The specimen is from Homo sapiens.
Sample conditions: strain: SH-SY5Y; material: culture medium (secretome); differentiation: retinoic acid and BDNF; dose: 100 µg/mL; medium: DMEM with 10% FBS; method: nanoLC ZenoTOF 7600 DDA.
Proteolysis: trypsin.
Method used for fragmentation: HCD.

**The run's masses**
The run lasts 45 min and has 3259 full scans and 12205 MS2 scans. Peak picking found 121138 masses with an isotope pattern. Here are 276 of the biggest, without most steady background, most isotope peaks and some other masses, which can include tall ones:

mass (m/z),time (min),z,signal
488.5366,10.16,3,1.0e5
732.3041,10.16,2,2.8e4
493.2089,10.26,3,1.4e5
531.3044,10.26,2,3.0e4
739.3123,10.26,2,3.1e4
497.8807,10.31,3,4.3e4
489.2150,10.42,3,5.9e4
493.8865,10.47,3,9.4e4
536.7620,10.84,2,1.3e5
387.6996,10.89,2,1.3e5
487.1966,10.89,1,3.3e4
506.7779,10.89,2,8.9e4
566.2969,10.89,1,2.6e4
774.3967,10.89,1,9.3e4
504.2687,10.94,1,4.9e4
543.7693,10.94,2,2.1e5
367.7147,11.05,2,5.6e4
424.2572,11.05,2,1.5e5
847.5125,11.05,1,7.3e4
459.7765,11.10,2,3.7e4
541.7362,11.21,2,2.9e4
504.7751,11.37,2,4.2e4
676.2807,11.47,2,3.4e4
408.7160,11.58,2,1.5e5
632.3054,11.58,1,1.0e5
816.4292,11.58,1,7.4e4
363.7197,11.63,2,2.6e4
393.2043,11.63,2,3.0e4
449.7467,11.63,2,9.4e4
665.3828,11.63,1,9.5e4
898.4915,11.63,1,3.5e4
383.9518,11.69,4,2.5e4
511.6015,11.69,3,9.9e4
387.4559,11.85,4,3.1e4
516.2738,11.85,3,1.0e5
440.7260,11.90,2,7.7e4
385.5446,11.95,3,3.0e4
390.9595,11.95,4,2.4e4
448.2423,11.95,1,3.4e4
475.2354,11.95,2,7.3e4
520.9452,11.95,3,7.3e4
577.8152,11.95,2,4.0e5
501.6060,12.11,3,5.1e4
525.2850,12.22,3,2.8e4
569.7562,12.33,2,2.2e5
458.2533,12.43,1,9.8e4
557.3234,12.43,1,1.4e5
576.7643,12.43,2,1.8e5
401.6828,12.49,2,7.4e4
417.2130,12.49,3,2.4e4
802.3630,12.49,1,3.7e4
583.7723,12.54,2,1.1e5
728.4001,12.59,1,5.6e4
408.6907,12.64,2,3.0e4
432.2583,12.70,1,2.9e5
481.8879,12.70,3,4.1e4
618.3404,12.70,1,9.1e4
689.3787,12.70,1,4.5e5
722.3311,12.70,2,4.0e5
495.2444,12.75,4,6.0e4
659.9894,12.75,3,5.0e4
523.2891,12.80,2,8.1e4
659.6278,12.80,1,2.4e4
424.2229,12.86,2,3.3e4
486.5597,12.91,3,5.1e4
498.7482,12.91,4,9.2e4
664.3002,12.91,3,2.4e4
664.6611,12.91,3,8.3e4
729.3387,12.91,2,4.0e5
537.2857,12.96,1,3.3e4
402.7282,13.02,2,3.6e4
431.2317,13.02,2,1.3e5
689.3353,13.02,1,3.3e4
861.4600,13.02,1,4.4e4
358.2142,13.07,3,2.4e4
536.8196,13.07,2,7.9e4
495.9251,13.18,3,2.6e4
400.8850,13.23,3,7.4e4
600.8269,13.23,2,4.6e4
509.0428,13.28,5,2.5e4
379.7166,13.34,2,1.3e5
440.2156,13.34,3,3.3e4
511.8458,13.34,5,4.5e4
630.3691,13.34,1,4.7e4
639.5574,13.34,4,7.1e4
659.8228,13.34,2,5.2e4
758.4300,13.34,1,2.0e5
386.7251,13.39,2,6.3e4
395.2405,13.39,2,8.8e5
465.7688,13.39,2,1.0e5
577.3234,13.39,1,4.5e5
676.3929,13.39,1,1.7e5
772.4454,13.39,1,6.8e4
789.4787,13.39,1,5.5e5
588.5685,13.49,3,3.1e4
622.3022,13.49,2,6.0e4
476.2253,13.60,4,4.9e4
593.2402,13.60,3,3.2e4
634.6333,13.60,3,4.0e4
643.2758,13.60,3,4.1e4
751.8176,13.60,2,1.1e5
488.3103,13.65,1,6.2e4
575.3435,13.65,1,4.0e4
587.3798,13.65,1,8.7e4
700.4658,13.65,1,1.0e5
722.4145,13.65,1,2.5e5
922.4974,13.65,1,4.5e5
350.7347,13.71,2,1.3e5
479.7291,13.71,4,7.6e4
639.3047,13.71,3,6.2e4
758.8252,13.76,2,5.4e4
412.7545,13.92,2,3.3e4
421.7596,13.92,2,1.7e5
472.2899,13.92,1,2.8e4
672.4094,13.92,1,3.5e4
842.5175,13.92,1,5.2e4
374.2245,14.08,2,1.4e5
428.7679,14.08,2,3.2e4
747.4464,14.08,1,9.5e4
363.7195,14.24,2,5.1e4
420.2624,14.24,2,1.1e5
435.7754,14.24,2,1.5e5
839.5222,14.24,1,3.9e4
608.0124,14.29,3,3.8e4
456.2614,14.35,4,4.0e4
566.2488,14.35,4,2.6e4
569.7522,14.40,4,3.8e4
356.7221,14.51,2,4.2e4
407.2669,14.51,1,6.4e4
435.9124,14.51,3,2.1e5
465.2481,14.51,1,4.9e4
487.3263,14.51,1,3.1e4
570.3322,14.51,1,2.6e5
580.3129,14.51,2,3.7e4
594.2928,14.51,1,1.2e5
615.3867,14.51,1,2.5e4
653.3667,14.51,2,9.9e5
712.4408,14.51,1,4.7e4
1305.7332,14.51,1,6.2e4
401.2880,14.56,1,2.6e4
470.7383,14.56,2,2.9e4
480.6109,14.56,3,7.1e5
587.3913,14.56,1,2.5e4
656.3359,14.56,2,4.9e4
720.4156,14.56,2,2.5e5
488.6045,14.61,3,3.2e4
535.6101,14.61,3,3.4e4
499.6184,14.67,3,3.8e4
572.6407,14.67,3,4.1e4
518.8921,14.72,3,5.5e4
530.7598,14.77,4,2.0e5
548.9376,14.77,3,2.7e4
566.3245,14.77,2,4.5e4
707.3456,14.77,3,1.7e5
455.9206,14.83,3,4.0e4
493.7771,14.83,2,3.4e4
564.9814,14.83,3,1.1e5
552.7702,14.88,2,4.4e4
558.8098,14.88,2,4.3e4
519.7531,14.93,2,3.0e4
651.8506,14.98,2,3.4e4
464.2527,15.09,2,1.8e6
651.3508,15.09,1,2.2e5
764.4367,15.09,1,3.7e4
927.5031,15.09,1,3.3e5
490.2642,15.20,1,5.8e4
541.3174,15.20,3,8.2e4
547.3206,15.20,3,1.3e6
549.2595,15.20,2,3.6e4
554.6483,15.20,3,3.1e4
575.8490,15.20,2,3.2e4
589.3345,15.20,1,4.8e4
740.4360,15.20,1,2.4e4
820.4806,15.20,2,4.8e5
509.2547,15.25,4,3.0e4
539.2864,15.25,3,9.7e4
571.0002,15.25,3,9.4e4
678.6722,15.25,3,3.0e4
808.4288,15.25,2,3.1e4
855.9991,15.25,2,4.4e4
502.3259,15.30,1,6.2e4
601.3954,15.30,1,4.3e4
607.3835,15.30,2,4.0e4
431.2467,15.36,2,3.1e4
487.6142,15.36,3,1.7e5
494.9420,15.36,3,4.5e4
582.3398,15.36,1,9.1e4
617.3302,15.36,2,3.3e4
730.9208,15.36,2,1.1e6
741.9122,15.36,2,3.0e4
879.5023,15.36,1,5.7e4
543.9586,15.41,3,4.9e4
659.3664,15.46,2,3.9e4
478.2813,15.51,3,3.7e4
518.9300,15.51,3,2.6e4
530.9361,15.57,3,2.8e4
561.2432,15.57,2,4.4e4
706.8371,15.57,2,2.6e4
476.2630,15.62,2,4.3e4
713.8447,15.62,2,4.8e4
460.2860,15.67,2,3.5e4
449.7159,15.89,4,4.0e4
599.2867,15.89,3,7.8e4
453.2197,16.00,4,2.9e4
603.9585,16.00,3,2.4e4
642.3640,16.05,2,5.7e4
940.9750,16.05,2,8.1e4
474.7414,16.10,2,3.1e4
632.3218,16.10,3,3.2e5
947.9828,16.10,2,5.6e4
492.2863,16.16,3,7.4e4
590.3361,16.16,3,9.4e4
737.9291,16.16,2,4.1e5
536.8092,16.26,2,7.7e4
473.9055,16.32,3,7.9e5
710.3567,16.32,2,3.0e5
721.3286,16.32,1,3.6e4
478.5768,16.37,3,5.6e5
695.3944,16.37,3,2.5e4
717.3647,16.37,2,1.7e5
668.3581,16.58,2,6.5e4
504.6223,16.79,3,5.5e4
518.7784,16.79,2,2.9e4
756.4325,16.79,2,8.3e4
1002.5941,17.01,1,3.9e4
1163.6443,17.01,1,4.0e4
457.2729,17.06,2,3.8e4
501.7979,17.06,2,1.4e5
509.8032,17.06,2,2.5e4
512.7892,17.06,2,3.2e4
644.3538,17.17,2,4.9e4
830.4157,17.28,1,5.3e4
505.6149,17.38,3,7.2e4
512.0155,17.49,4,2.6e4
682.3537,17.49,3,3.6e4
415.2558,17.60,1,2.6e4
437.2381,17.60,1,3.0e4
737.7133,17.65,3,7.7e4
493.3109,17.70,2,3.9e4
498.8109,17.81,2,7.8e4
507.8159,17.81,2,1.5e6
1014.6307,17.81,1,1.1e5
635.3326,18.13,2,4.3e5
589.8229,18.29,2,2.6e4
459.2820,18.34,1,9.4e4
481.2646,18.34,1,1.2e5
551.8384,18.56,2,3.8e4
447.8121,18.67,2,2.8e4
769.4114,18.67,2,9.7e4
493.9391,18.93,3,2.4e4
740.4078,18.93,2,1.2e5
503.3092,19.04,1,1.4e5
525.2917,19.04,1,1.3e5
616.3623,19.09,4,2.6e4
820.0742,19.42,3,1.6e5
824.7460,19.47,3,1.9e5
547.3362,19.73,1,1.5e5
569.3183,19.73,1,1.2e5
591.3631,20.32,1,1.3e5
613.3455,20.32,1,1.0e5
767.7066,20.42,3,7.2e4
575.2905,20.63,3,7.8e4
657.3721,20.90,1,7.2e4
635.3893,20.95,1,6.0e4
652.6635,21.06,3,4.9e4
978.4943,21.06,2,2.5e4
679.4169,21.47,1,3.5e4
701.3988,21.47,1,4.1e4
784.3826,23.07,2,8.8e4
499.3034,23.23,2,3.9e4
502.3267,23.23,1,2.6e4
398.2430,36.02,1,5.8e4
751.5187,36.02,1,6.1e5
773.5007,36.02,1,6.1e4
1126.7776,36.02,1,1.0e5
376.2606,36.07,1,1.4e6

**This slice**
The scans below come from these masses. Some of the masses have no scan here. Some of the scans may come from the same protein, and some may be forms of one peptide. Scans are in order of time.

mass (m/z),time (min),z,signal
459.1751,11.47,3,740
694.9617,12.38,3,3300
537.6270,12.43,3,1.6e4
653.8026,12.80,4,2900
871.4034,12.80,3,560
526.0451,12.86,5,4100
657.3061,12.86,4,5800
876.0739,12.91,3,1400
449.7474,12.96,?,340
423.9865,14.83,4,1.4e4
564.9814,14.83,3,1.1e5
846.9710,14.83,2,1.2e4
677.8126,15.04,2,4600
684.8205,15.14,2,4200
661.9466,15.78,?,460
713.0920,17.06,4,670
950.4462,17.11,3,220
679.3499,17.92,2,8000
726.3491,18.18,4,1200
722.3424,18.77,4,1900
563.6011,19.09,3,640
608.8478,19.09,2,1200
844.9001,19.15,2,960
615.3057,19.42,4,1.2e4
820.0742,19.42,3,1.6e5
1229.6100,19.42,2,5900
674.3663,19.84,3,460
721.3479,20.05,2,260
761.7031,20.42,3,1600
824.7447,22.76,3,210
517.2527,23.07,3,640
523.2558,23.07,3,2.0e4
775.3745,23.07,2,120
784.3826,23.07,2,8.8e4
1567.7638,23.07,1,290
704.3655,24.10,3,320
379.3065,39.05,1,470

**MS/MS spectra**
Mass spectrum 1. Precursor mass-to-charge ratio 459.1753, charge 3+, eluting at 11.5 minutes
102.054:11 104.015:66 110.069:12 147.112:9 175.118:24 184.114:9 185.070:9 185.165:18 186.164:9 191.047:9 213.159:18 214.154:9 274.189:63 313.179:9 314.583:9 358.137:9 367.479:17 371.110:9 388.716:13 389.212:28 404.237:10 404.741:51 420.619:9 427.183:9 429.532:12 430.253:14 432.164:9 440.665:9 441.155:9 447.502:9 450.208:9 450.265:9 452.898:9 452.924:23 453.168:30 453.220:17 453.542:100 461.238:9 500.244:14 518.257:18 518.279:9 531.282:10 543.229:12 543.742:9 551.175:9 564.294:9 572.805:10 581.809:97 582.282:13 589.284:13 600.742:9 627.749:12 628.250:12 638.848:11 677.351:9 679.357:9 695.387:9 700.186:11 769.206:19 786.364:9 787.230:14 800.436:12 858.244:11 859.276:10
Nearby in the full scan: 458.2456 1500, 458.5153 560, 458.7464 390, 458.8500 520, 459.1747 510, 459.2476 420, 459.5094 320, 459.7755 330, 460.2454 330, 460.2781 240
Best match: unidentified

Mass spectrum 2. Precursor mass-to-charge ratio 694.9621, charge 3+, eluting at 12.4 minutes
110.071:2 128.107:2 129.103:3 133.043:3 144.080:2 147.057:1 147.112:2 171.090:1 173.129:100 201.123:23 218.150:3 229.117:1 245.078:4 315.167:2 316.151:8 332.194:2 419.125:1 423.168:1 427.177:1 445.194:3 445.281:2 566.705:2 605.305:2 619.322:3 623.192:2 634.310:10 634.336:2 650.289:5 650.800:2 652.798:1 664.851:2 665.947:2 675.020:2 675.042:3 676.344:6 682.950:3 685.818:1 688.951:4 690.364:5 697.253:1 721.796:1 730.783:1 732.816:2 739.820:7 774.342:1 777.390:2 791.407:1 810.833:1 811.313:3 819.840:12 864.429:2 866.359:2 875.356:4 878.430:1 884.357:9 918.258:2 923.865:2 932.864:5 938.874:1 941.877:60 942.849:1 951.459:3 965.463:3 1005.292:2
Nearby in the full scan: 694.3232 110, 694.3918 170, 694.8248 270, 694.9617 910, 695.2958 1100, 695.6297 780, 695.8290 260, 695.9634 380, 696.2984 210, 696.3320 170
Best match: SLDEC[Carbamidomethyl]C[Carbamidomethyl]HSESSTAC[Propionamide]LNAK
Confidence in the match: 90%
Ions assigned:
147.112: y1 +K
218.150: y2 +A
332.194: y3 +N
445.281: y4 +L
619.322: y5 +C[Propionamide]
690.364: y6 +A
791.407: y7 +T
878.430: y8 +S
965.463: y9 +S
739.820: y13++
819.840: y14++ +C[Carbamidomethyl]
884.357: y15++ +E
941.877: y16++ +D
665.947: y17+++ +L
201.123: b2 +SL
316.151: b3 +D
445.194: b4 +E
697.253: b12++
129.103: y1-H2O
315.167: y3-NH3
650.800: y12-H2O++
810.833: y14-H2O++
811.313: y14-NH3++
875.356: y15-H2O++
932.864: y16-H2O++
427.177: b4-H2O
173.129: a2
688.951: p-H2O+++
229.117: int LD
245.078: int DE
110.071: imm H
133.043: imm C(cam)

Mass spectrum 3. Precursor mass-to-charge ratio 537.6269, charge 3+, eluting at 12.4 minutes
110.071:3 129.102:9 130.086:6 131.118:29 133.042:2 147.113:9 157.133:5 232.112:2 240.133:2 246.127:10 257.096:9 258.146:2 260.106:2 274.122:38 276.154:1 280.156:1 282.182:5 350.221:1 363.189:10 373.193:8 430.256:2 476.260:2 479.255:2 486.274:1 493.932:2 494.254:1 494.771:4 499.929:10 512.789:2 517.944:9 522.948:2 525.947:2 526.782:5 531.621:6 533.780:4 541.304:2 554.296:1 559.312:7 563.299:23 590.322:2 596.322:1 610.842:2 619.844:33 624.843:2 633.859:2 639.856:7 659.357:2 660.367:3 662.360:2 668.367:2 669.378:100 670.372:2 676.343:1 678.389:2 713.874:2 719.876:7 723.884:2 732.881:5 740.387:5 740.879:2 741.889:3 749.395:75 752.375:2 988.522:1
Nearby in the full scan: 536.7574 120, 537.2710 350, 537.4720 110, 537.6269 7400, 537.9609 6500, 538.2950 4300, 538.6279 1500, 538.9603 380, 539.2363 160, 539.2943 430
Best match: KMWITAFC[Carbamidomethyl]K[Carbamidomethyl]QIK
Confidence in the match: 30%
Other possibilities: something else (confidence 70%)
Ions assigned:
147.113: y1 +K
476.260: y7++
526.782: y8++ +T
741.889: y11++ +MWI
559.312: b4
280.156: b4++
676.343: b10++
732.881: b11++ +I
129.102: y1-H2O
130.086: y1-NH3
541.304: b4-H2O
723.884: b11-H2O++
531.621: p-H2O+++
133.042: imm C(cam)

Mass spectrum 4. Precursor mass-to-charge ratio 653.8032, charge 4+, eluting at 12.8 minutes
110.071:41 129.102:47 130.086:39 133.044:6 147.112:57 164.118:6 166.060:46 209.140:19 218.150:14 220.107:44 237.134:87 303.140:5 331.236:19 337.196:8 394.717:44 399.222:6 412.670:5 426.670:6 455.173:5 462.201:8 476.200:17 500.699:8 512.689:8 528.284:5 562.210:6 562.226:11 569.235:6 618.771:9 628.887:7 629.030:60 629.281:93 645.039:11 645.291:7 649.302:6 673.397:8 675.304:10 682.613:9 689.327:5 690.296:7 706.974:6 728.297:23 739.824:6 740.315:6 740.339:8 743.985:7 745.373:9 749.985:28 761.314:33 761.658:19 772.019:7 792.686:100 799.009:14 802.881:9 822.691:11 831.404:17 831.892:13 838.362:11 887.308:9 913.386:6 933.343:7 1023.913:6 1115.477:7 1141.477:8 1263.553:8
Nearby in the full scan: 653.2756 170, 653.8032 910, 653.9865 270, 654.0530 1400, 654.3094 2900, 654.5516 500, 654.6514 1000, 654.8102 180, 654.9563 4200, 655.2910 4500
Best match: VHKEC[Carbamidomethyl]C[Carbamidomethyl]HGDLLEC[Carbamidomethyl]ADDRADLAK
Confidence in the match: 99%
Ions assigned:
147.112: y1 +K
218.150: y2 +A
331.236: y3 +L
673.397: y6 +RAD
394.717: y7++ +D
1263.553: y11
745.373: y13++ +LL
802.881: y14++ +D
831.404: y15++ +G
706.974: y18+++ +C[Carbamidomethyl]C[Carbamidomethyl]H
749.985: y19+++ +E
792.686: y20+++ +K
838.362: y21+++ +H
629.030: y21++++
237.134: b2 +VH
476.200: b7++
562.226: b9++ +GD
618.771: b10++ +L
675.304: b11++ +L
739.824: b12++ +E
1141.477: b19++
761.314: b19+++
799.009: b20+++ +L
822.691: b21+++ +A
129.102: y1-H2O
130.086: y1-NH3
1115.477: y19-H2O++
209.140: a2
649.302: p-H2O++++
399.222: int GDLL
110.071: imm H
133.044: imm C(cam)
629.281: y21++++ isotope

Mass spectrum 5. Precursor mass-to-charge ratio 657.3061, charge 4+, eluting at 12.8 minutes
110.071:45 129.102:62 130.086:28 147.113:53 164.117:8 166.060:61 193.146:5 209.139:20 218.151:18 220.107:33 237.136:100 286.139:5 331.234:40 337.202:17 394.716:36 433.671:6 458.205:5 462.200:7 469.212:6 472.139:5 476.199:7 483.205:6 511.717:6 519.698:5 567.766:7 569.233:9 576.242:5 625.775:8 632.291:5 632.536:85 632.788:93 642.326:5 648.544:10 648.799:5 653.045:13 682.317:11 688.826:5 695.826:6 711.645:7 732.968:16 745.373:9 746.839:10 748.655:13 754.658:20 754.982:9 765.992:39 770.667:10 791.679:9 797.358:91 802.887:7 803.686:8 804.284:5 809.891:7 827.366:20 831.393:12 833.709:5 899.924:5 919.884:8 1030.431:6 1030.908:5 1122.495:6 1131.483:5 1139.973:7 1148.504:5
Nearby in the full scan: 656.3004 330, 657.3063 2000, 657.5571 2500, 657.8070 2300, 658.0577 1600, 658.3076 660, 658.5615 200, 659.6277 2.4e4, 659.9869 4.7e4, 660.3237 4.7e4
Compared with scan 4, this peptide measures about 14.01 Da heavier. The peaks in common include scan 4's b2, y1, y2, y3, y7++, y13++, y14++ and y15++. Shifted by that mass, divided by the ion's charge: scan 4's b7++ to 483.205, b9++ to 569.233, b10++ to 625.775, b11++ to 682.317, b12++ to 746.839.
Best match: VHKEC[Carbamidomethyl]C[Propionamide]HGDLLEC[Carbamidomethyl]ADDRADLAK
Confidence in the match: 85%
Other possibilities: something else (confidence 15%)
Ions assigned:
147.113: y1 +K
218.151: y2 +A
331.234: y3 +L
337.202: y6++ +RAD
394.716: y7++ +D
567.766: y10++ +C[Carbamidomethyl]AD
632.291: y11++ +E
688.826: y12++ +L
745.373: y13++ +L
802.887: y14++ +D
831.393: y15++ +G
899.924: y16++ +H
711.645: y18+++ +C[Carbamidomethyl]C[Propionamide]
1131.483: y19++ +E
754.658: y19+++
797.358: y20+++ +K
632.536: y21++++ +H
237.136: b2 +VH
483.205: b7++
511.717: b8++ +G
569.233: b9++ +D
625.775: b10++ +L
682.317: b11++ +L
746.839: b12++ +E
919.884: b15++ +C[Carbamidomethyl]AD
765.992: b19+++
803.686: b20+++ +L
827.366: b21+++ +A
129.102: y1-H2O
130.086: y1-NH3
1122.495: y19-H2O++
1139.973: b19-NH3++
209.139: a2
653.045: p-NH3++++
286.139: int GDL
110.071: imm H
632.788: y21++++ isotope

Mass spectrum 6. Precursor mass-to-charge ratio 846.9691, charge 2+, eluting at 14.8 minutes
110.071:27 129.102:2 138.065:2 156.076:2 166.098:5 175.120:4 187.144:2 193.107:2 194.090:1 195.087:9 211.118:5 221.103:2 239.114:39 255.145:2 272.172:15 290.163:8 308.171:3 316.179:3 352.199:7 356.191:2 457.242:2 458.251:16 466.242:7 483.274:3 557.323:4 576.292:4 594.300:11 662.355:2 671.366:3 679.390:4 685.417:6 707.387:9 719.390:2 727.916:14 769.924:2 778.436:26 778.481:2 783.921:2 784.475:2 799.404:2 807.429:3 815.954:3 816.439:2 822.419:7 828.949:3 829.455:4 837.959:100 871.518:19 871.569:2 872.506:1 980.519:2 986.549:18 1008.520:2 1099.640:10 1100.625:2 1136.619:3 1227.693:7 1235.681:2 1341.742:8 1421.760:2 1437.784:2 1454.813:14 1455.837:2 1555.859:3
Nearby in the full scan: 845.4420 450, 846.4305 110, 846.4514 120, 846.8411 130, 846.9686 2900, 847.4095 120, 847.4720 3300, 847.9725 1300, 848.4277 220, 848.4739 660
Best match: HTLNQIDSVKVWPR
Confidence in the match: 99%
Ions assigned:
175.120: y1 +R
272.172: y2 +P
458.251: y3 +W
557.323: y4 +V
685.417: y5 +K
784.475: y6 +V
871.518: y7 +S
986.549: y8 +D
1099.640: y9 +I
1227.693: y10 +Q
1341.742: y11 +N
671.366: y11++
1454.813: y12 +L
727.916: y12++
1555.859: y13 +T
778.436: y13++
239.114: b2 +HT
352.199: b3 +L
466.242: b4 +N
594.300: b5 +Q
707.387: b6 +I
822.419: b7 +D
1008.520: b9 +SV
1136.619: b10 +K
1235.681: b11 +V
1421.760: b12 +W
255.145: y2-NH3
662.355: y11-H2O++
1437.784: y12-NH3
719.390: y12-NH3++
769.924: y13-NH3++
221.103: b2-H2O
576.292: b5-H2O
211.118: a2
679.390: a6
980.519: a9
837.959: p-H2O++
457.242: int TLNQ
110.071: imm H

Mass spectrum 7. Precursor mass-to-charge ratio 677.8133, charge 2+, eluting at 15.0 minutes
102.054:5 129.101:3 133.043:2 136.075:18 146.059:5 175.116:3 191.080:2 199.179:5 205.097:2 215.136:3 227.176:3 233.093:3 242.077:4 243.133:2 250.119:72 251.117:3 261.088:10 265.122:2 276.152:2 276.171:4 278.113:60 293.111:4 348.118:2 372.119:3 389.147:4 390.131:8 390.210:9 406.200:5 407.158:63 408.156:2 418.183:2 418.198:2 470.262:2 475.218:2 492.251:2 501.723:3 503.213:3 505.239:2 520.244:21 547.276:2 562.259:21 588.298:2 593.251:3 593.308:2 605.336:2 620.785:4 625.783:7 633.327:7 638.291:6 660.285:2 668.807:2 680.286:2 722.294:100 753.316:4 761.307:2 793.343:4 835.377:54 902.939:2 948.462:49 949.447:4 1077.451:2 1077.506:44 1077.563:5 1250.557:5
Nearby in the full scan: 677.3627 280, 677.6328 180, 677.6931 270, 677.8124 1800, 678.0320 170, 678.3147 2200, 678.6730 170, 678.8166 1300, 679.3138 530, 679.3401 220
Best match: NYELLC[Carbamidomethyl]GDNTR
Confidence in the match: 99%
Ions assigned:
175.116: y1 +R
276.171: y2 +T
390.210: y3 +N
505.239: y4 +D
562.259: y5 +G
722.294: y6 +C[Carbamidomethyl]
835.377: y7 +L
948.462: y8 +L
1077.506: y9 +E
620.785: y10++ +Y
278.113: b2 +NY
407.158: b3 +E
520.244: b4 +L
633.327: b5 +L
261.088: b2-NH3
389.147: b3-H2O
390.131: b3-NH3
503.213: b4-NH3
250.119: a2
668.807: p-H2O++
227.176: int LL
243.133: int EL
406.200: int YEL
133.043: imm C(cam)
136.075: imm Y

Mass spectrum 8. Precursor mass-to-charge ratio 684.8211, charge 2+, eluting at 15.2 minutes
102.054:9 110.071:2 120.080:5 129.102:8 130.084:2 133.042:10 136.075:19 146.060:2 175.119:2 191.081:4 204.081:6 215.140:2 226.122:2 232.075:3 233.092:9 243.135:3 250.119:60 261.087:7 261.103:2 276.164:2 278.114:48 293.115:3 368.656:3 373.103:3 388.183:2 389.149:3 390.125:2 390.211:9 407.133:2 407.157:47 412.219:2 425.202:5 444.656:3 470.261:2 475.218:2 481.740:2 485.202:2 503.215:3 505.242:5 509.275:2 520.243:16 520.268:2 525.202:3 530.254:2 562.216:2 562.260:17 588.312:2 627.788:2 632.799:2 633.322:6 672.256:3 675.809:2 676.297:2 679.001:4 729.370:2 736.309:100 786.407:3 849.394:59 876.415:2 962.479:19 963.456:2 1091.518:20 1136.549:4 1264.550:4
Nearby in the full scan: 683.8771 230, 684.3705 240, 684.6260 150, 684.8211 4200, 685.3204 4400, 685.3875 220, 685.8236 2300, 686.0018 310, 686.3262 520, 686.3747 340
Relative to scan 7, the neutral mass is about 14.02 Da heavier. The peaks in common include that scan's b3, b4, b5, y1, y2, y3, y4 and y5. Moved by the same mass, divided by the ion's charge: that scan's y6 to 736.309, y7 to 849.394, y8 to 962.479, y9 to 1091.518, y10++ to 627.788.
Best match: NYELLC[Propionamide]GDNTR
Confidence in the match: 90%
Ions assigned:
175.119: y1 +R
276.164: y2 +T
390.211: y3 +N
505.242: y4 +D
562.260: y5 +G
736.309: y6 +C[Propionamide]
368.656: y6++
849.394: y7 +L
425.202: y7++
962.479: y8 +L
481.740: y8++
1091.518: y9 +E
627.788: y10++ +Y
278.114: b2 +NY
407.157: b3 +E
520.243: b4 +L
633.322: b5 +L
261.087: b2-NH3
389.149: b3-H2O
390.125: b3-NH3
503.215: b4-NH3
250.119: a2
675.809: p-H2O++
676.297: p-NH3++
204.081: int C[Propionamide]G-CO
215.140: int EL-CO
232.075: int C[Propionamide]G
243.135: int EL
293.115: int YE
102.054: imm E
136.075: imm Y

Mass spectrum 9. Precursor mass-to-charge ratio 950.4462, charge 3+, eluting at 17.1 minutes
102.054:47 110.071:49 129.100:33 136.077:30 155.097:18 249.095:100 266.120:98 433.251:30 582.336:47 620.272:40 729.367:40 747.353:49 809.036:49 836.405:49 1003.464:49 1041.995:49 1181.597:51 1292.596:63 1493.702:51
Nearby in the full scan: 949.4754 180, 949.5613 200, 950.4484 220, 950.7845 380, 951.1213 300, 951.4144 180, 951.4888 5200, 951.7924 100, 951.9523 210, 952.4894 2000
Best match: no reliable match

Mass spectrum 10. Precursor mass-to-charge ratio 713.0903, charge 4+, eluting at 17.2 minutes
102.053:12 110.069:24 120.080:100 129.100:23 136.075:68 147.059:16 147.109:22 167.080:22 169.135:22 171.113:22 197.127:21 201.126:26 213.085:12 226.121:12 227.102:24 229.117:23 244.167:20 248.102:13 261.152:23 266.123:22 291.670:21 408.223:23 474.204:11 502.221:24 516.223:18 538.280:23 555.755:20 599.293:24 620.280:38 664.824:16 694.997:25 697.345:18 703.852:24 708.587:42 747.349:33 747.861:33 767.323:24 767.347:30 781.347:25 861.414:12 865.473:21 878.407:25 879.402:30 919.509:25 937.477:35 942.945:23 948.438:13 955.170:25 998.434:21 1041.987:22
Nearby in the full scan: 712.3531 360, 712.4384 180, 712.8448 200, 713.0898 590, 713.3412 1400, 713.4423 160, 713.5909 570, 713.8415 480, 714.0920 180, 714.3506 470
Best match: HQPQEFPTYVEPTNDEIC[Carbamidomethyl]E[Methyl]AFRK
Confidence in the match: 15%
Other possibilities: HQPQEFPTYVEPTNDEIC[Carbamidomethyl]EAFR[Methyl]K (confidence 15%); something else (confidence 70%)
Ions assigned under the best match:
937.477: y7
747.349: y12++
861.414: y14++ +VE
942.945: y15++ +Y
1041.987: y17++ +PT
694.997: y17+++
266.123: b2 +HQ
620.280: b5 +PQE
767.347: b6 +F
474.204: b4-NH3
948.438: b8-NH3
555.755: b9-H2O++
708.587: p-H2O++++
226.121: int QP
227.102: int EP
229.117: int VE
110.069: imm H
120.080: imm F
136.075: imm Y

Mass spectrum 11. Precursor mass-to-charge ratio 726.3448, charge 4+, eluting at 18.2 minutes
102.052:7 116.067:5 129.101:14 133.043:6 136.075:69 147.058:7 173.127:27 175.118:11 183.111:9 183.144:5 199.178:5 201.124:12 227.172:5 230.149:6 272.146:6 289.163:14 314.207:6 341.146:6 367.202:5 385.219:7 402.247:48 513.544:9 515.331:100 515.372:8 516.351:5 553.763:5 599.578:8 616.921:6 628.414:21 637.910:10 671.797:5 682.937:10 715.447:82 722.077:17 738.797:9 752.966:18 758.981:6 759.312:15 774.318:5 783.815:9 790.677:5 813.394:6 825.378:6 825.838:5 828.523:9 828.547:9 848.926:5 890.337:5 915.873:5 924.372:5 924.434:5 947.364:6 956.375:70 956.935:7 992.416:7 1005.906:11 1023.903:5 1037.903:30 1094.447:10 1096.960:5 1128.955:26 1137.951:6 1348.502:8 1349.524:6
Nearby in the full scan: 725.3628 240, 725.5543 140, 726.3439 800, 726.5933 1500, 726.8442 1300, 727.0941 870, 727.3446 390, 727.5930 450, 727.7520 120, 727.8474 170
Best match: C[Carbamidomethyl]C[Carbamidomethyl]TKPE[Methyl]SERM[Oxidation]PC[Carbamidomethyl]TEDYLSLILNR
Confidence in the match: 10%
Other possibilities: C[Carbamidomethyl]C[Carbamidomethyl]TKPESE[Methyl]RM[Oxidation]PC[Carbamidomethyl]TEDYLSLILNR (confidence 10%); C[Carbamidomethyl]C[Carbamidomethyl]TKPESER[Methyl]M[Oxidation]PC[Carbamidomethyl]TEDYLSLILNR (confidence 10%); C[Carbamidomethyl]C[Carbamidomethyl]TK[Methyl]PESERM[Oxidation]PC[Carbamidomethyl]TEDYLSLILNR (confidence 5%); something else (confidence 65%)
Ions assigned under the best match:
175.118: y1 +R
289.163: y2 +N
402.247: y3 +L
515.331: y4 +I
628.414: y5 +L
715.447: y6 +S
828.523: y7 +L
783.815: b12++
599.578: b14+++ +TE
956.375: b15++ +D
637.910: b15+++
1037.903: b16++ +Y
1094.447: b17++ +L
1137.951: b18++ +S
758.981: b18+++
385.219: y3-NH3
890.337: b14-NH3++
947.364: b15-H2O++
1128.955: b18-H2O++
133.043: a1
722.077: p-NH3++++
173.127: int LS-CO
201.124: int LS
230.149: int TK
314.207: int LSL
136.075: imm Y
759.312: b18+++ isotope

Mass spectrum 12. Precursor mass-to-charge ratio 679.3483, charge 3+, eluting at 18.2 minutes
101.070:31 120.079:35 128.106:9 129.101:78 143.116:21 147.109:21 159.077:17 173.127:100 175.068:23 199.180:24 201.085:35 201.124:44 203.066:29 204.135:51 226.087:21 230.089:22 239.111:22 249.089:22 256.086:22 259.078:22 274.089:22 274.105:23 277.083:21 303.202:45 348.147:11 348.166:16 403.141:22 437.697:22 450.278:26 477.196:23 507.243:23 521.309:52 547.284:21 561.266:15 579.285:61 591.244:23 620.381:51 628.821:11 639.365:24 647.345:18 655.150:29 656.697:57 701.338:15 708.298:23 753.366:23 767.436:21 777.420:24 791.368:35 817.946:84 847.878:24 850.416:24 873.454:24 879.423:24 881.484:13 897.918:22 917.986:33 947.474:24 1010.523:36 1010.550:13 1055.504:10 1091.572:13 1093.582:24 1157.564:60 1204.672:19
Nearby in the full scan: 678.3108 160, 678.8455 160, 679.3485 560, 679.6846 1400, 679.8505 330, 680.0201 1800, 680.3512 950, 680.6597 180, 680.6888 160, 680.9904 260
Best match: no reliable match
Several fragments fit a peptide of similar m/z: TVM[Oxidation]ENFVAFVGK, charge 2, m/z 679.35; its peaks: b2 201.124, y2 204.135, y3 303.202, y5 521.309, b5 591.244, y6 620.381, y8 881.484, y10 1157.564

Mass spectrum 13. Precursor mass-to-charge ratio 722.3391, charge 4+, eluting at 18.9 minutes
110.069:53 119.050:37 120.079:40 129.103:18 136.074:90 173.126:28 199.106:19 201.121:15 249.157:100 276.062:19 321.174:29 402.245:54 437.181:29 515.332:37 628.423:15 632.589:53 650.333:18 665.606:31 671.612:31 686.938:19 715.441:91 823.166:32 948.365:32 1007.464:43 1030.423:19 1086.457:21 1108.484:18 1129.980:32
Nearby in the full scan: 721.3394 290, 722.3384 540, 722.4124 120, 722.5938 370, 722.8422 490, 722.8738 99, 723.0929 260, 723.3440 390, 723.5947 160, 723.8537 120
Best match: C[Carbamidomethyl]C[Carbamidomethyl]TKPESE[Methyl]RMPC[Carbamidomethyl]TEDYLSLILNR
Confidence in the match: 5%
Other possibilities: C[Carbamidomethyl]C[Carbamidomethyl]TKPE[Methyl]SERMPC[Carbamidomethyl]TEDYLSLILNR (confidence 5%); C[Carbamidomethyl]C[Carbamidomethyl]TKPESERMPC[Carbamidomethyl]TE[Methyl]DYLSLILNR (confidence 5%); C[Carbamidomethyl]C[Carbamidomethyl]TKPESERMPC[Carbamidomethyl]TED[Methyl]YLSLILNR (confidence 5%); something else (confidence 80%)
Ions assigned under the best match:
402.245: y3 +LNR
515.332: y4 +I
628.423: y5 +L
715.441: y6 +S
948.365: b15++
632.589: b15+++
686.938: b16+++ +Y
1086.457: b17++ +L
1129.980: b18++ +S
136.074: imm Y

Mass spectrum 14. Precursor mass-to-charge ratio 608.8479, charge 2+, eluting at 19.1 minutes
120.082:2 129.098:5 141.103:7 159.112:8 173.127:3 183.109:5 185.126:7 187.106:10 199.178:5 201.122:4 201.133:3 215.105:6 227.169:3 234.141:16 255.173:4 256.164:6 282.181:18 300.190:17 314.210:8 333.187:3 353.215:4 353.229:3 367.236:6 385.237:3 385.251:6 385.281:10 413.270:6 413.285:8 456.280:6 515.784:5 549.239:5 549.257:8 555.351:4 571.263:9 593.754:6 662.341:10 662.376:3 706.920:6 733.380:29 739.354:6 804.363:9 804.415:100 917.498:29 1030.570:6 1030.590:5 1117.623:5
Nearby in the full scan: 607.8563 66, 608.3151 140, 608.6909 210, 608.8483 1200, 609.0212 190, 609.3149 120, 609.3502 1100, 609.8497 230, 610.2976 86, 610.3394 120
Best match: VSILAAIDEASK
Confidence in the match: 99%
Ions assigned:
234.141: y2 +SK
549.257: y5 +DEA
662.341: y6 +I
733.380: y7 +A
804.415: y8 +A
917.498: y9 +L
1030.570: y10 +I
515.784: y10++
1117.623: y11 +S
187.106: b2 +VS
300.190: b3 +I
413.270: b4 +L
555.351: b6 +AA
282.181: b3-H2O
159.112: a2
385.281: a4
173.127: int SI-CO
201.122: int SI
256.164: int LAA
314.210: int SIL

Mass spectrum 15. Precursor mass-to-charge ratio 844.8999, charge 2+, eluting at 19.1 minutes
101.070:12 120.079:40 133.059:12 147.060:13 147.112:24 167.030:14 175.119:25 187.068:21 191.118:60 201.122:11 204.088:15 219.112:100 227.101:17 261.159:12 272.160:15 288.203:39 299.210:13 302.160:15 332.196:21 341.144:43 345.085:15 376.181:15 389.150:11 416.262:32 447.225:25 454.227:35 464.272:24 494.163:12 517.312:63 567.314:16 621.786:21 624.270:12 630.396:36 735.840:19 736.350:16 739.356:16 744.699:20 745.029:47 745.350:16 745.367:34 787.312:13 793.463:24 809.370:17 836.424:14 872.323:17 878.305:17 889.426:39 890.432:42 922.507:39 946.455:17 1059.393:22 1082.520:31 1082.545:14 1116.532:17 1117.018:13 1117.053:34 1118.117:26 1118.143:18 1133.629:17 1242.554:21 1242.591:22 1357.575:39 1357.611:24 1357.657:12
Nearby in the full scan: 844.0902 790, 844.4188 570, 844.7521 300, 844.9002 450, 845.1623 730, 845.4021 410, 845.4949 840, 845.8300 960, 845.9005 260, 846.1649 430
Best match: AFLDC[Carbamidomethyl]C[Carbamidomethyl]EYITQLR
Confidence in the match: 99%
Ions assigned:
175.119: y1 +R
288.203: y2 +L
416.262: y3 +Q
517.312: y4 +T
630.396: y5 +I
793.463: y6 +Y
922.507: y7 +E
1082.520: y8 +C[Carbamidomethyl]
1242.554: y9 +C[Carbamidomethyl]
621.786: y9++
1357.575: y10 +D
735.840: y11++ +L
809.370: y12++ +F
219.112: b2 +AF
332.196: b3 +L
447.225: b4 +D
1059.393: b8
878.305: b7-H2O
191.118: a2
261.159: int FL
389.150: int LDC[Carbamidomethyl]
101.070: imm Q
120.079: imm F

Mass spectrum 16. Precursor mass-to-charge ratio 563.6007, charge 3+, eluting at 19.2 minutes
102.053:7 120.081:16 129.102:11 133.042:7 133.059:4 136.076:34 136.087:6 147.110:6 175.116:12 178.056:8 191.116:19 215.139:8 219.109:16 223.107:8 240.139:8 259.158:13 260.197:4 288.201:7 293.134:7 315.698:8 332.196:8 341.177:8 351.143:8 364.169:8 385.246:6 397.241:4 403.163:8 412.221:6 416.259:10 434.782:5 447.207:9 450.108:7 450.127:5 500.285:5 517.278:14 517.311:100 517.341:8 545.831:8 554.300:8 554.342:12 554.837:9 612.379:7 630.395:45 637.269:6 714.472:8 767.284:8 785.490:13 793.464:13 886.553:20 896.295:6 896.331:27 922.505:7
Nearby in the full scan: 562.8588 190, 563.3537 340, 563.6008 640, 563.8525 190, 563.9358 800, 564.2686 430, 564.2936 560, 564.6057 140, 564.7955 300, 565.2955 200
The same neutral mass as scan 15, in a different charge state and at about the same time. Recurring here: that scan's b3, y1, y2, y3, y4, y5, y6 and y7.
Best match: AFLDC[Carbamidomethyl]C[Carbamidomethyl]EYITQLR
Confidence in the match: 99%
Ions assigned:
175.116: y1 +R
288.201: y2 +L
416.259: y3 +Q
517.311: y4 +T
259.158: y4++
630.395: y5 +I
315.698: y5++
793.464: y6 +Y
922.505: y7 +E
219.109: b2 +AF
332.196: b3 +L
767.284: b6 +DC[Carbamidomethyl]C[Carbamidomethyl]
896.331: b7 +E
500.285: y4-NH3
612.379: y5-H2O
191.116: a2
215.139: int IT
450.108: int C[Carbamidomethyl]C[Carbamidomethyl]E
120.081: imm F
133.042: imm C(cam)
136.076: imm Y

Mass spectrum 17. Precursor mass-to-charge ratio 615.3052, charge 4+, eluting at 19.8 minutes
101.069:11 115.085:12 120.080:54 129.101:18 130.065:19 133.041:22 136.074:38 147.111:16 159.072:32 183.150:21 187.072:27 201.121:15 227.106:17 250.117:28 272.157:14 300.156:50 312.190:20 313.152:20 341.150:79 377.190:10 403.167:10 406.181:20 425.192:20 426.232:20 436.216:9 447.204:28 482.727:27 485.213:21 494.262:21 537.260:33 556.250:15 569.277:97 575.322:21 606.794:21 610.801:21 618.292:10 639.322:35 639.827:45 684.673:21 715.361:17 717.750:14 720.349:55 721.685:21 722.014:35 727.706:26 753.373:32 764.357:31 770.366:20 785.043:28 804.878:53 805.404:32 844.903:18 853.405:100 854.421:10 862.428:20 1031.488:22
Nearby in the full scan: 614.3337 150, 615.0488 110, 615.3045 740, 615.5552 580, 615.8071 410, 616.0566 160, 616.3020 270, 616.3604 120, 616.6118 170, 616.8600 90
Best match: DAIPENLPPLTADFAEDKDVC[Carbamidomethyl]K
Confidence in the match: 90%
Ions assigned:
147.111: y1 +K
764.357: y6
447.204: y7++ +E
482.727: y8++ +A
556.250: y9++ +F
804.878: y14++
853.405: y15++ +P
569.277: y15+++
1031.488: y18++ +ENL
720.349: y19+++ +P
187.072: b2 +DA
300.156: b3 +I
753.373: b7
129.101: y1-H2O
844.903: y15-NH3++
272.157: a3
610.801: p-H2O++++
312.190: int PLT
120.080: imm F
133.041: imm C(cam)

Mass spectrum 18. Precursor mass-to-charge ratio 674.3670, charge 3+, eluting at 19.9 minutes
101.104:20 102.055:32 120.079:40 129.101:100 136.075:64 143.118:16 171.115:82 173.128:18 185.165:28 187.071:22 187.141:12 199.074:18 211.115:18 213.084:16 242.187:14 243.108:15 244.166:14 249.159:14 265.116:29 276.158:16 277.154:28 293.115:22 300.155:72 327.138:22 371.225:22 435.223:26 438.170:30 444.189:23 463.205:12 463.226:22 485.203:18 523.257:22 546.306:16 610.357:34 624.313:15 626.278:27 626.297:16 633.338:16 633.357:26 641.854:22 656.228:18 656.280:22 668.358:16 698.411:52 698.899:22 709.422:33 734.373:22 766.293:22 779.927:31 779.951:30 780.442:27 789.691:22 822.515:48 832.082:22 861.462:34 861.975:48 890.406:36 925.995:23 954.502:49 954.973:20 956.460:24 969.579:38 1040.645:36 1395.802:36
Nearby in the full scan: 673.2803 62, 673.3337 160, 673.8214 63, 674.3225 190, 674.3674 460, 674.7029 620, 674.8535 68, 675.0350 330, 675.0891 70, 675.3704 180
Best match: LGEYYLQNAFLVAYTKK
Confidence in the match: 99%
Ions assigned:
610.357: y5
709.422: y6 +V
822.515: y7 +L
969.579: y8 +F
641.854: y11++ +QNA
1395.802: y12 +L
698.411: y12++
779.927: y13++ +Y
861.462: y14++ +Y
925.995: y15++ +E
954.502: y16++ +G
171.115: b2 +LG
300.155: b3 +E
463.226: b4 +Y
626.278: b5 +Y
129.101: y1-H2O
633.357: y11-NH3++
143.118: a2
435.223: a4
668.358: p-H2O+++
187.071: int GE
243.108: int QN
249.159: int YL-CO
277.154: int YL
293.115: int EY
327.138: int YY
102.055: imm E
120.079: imm F
136.075: imm Y

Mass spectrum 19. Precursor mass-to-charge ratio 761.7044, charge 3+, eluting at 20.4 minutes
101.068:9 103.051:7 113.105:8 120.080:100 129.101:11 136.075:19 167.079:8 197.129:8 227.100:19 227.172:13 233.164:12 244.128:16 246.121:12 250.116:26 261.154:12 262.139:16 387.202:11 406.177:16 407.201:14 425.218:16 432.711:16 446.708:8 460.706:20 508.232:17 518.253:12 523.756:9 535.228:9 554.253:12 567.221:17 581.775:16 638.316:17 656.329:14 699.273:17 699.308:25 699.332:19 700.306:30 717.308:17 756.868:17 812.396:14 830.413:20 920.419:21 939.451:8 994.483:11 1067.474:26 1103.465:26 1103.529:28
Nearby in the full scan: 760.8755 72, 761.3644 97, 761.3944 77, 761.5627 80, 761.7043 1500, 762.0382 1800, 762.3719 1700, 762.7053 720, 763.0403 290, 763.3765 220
Best match: NYQEAKDAFLGSFLYE[Dehydrated]YSR
Confidence in the match: 35%
Other possibilities: NYQEAKDAFLGS[Dehydrated]FLYEYSR (confidence 35%); NYQEAKDAFLGSFLYEYS[Dehydrated]R (confidence 10%); something else (confidence 20%)
Ions assigned under the best match:
425.218: y3 +YSR
699.308: y5 +YE[Dehydrated]
812.396: y6 +L
523.756: y8++ +SF
1103.529: y9 +G
939.451: y16++
406.177: b3 +NYQ
535.228: b4 +E
920.419: b8
460.706: b8++
1067.474: b9 +F
407.201: y3-H2O
830.413: y14-H2O++
994.483: y17-H2O++
717.308: b6-NH3
581.775: b10-H2O++
250.116: a2
120.080: imm F
136.075: imm Y

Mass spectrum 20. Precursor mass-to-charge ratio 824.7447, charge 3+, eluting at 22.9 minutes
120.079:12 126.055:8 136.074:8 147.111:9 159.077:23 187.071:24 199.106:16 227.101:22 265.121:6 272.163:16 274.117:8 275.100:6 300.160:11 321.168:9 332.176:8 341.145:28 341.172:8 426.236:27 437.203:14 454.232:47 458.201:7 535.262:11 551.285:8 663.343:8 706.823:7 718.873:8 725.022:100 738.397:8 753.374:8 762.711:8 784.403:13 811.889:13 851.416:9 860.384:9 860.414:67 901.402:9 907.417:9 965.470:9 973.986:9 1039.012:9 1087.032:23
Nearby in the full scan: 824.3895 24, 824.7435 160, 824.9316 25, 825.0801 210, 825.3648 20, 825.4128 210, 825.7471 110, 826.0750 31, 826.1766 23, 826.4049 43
Best match: unidentified

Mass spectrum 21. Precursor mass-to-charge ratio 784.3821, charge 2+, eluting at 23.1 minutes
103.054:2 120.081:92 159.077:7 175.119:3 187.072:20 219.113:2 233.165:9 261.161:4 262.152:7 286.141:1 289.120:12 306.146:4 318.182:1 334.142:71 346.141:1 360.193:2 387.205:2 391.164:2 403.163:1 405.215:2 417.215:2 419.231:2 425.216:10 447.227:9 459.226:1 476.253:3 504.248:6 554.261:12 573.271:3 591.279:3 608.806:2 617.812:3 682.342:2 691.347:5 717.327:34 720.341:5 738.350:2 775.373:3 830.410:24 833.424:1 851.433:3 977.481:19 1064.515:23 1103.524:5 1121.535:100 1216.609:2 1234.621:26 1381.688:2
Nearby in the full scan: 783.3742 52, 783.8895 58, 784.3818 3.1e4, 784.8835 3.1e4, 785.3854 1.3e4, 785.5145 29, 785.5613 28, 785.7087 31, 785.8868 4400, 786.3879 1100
Best match: DAFLGSFLYEYSR
Confidence in the match: 99%
Ions assigned:
175.119: y1 +R
262.152: y2 +S
425.216: y3 +Y
554.261: y4 +E
717.327: y5 +Y
830.410: y6 +L
977.481: y7 +F
1064.515: y8 +S
1121.535: y9 +G
1234.621: y10 +L
617.812: y10++
1381.688: y11 +F
691.347: y11++
187.072: b2 +DA
334.142: b3 +F
447.227: b4 +L
504.248: b5 +G
591.279: b6 +S
738.350: b7 +F
851.433: b8 +L
1103.524: y9-H2O
1216.609: y10-H2O
608.806: y10-H2O++
682.342: y11-H2O++
573.271: b6-H2O
720.341: b7-H2O
833.424: b8-H2O
159.077: a2
306.146: a3
419.231: a4
476.253: a5
775.373: p-H2O++
219.113: int AF
233.165: int FL-CO
261.161: int FL
318.182: int FLG
405.215: int FLGS
120.081: imm F

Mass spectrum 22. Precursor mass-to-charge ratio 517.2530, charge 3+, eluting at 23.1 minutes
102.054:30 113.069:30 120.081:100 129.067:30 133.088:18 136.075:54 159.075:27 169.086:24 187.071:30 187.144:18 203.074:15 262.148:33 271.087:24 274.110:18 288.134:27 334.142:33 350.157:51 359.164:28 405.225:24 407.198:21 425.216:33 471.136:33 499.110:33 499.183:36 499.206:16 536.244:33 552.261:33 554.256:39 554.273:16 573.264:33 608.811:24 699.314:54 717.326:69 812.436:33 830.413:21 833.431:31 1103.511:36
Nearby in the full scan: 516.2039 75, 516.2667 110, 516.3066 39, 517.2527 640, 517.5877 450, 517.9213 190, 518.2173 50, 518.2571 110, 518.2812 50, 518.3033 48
Relative to scan 21, this peptide measures about 18.01 Da lighter. Shared peaks include that scan's b2, b3, y2, y3, y4, y5 and y6. Shifted by that mass, divided by the ion's charge: that scan's b6 to 573.264, b8 to 833.431, y9 to 1103.511, y10++ to 608.811.
Best match: DAFLGS[Dehydrated]FLYEYSR
Confidence in the match: 85%
Other possibilities: something else (confidence 15%)
Ions assigned:
262.148: y2 +SR
425.216: y3 +Y
554.256: y4 +E
717.326: y5 +Y
359.164: y5++
830.413: y6 +L
1103.511: y9 +GS[Dehydrated]F
552.261: y9++
608.811: y10++ +L
187.071: b2 +DA
334.142: b3 +F
573.264: b6 +LGS[Dehydrated]
833.431: b8 +FL
407.198: y3-H2O
536.244: y4-H2O
699.314: y5-H2O
350.157: y5-H2O++
159.075: a2
102.054: imm E
120.081: imm F
136.075: imm Y

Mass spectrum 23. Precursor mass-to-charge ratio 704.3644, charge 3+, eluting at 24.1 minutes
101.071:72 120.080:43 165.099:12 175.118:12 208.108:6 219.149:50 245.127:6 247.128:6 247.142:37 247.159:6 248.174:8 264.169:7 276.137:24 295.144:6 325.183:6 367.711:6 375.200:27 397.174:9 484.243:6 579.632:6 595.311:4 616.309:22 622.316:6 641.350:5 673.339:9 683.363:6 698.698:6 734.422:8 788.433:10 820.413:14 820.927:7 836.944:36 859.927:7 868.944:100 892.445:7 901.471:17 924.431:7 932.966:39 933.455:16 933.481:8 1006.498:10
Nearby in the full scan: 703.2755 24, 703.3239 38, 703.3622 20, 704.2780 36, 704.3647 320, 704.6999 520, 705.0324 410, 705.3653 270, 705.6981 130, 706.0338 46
Best match: VFQPFFVELTM[Oxidation]PYSVIR with a sodium ion in place of a proton (+21.982 Da) (unlocalised)
Confidence in the match: 40%
Other possibilities: something else (confidence 60%)
Ions assigned:
175.118: y1 +R
734.422: y6
367.711: y6++
673.339: y11++
820.413: y13++ +FF
868.944: y14++ +P
932.966: y15++ +Q
1006.498: y16++ +F
247.142: b2 +VF
375.200: b3 +Q
859.927: y14-H2O++
219.149: a2
245.127: int PF
295.144: int FF
101.071: imm Q
120.080: imm F

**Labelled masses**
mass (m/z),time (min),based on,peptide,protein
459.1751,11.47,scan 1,not assigned,-
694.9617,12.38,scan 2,SLDEC[Carbamidomethyl]C[Carbamidomethyl]HSESSTAC[Propionamide]LNAK,-
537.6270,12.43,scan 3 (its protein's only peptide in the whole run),KMWITAFC[Carbamidomethyl]K[Carbamidomethyl]QIK (only a guess),"NXPE2, if the peptide is right (rests on one peptide)"
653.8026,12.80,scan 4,VHKEC[Carbamidomethyl]C[Carbamidomethyl]HGDLLEC[Carbamidomethyl]ADDRADLAK,-
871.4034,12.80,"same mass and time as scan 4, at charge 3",VHKEC[Carbamidomethyl]C[Carbamidomethyl]HGDLLEC[Carbamidomethyl]ADDRADLAK,-
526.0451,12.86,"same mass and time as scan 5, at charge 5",VHKEC[Carbamidomethyl]C[Propionamide]HGDLLEC[Carbamidomethyl]ADDRADLAK,-
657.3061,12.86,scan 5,VHKEC[Carbamidomethyl]C[Propionamide]HGDLLEC[Carbamidomethyl]ADDRADLAK,-
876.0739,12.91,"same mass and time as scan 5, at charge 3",VHKEC[Carbamidomethyl]C[Propionamide]HGDLLEC[Carbamidomethyl]ADDRADLAK,-
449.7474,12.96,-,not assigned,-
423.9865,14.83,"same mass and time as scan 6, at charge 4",HTLNQIDSVKVWPR,-
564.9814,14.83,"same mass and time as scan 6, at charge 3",HTLNQIDSVKVWPR,-
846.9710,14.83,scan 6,HTLNQIDSVKVWPR,-
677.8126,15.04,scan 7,NYELLC[Carbamidomethyl]GDNTR,-
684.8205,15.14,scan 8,NYELLC[Propionamide]GDNTR,-
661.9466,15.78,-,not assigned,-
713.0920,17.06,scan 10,HQPQEFPTYVEPTNDEIC[Carbamidomethyl]E[Methyl]AFRK (only a guess),-
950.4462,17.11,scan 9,not assigned,-
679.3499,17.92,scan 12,not assigned,-
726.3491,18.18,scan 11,C[Carbamidomethyl]C[Carbamidomethyl]TKPE[Methyl]SERM[Oxidation]PC[Carbamidomethyl]TEDYLSLILNR (only a guess),-
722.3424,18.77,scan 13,C[Carbamidomethyl]C[Carbamidomethyl]TKPESE[Methyl]RMPC[Carbamidomethyl]TEDYLSLILNR (only a guess),-
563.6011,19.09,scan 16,AFLDC[Carbamidomethyl]C[Carbamidomethyl]EYITQLR,-
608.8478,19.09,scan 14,VSILAAIDEASK,-
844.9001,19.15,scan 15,AFLDC[Carbamidomethyl]C[Carbamidomethyl]EYITQLR,-
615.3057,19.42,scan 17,DAIPENLPPLTADFAEDKDVC[Carbamidomethyl]K,-
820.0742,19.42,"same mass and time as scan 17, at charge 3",DAIPENLPPLTADFAEDKDVC[Carbamidomethyl]K,-
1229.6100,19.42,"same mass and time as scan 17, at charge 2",DAIPENLPPLTADFAEDKDVC[Carbamidomethyl]K,-
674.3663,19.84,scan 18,LGEYYLQNAFLVAYTKK,-
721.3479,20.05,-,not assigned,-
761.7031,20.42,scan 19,NYQEAKDAFLGSFLYE[Dehydrated]YSR (only a guess),-
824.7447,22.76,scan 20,not assigned,-
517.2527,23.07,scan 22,DAFLGS[Dehydrated]FLYEYSR,-
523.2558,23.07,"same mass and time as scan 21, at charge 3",DAFLGSFLYEYSR,-
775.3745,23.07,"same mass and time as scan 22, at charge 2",DAFLGS[Dehydrated]FLYEYSR,-
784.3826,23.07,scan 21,DAFLGSFLYEYSR,-
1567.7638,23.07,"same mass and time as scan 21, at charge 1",DAFLGSFLYEYSR,-
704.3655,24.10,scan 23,"VFQPFFVELTM[Oxidation]PYSVIR plus a sodium ion in place of a proton (+21.982 Da), site not determined (only a guess)",-
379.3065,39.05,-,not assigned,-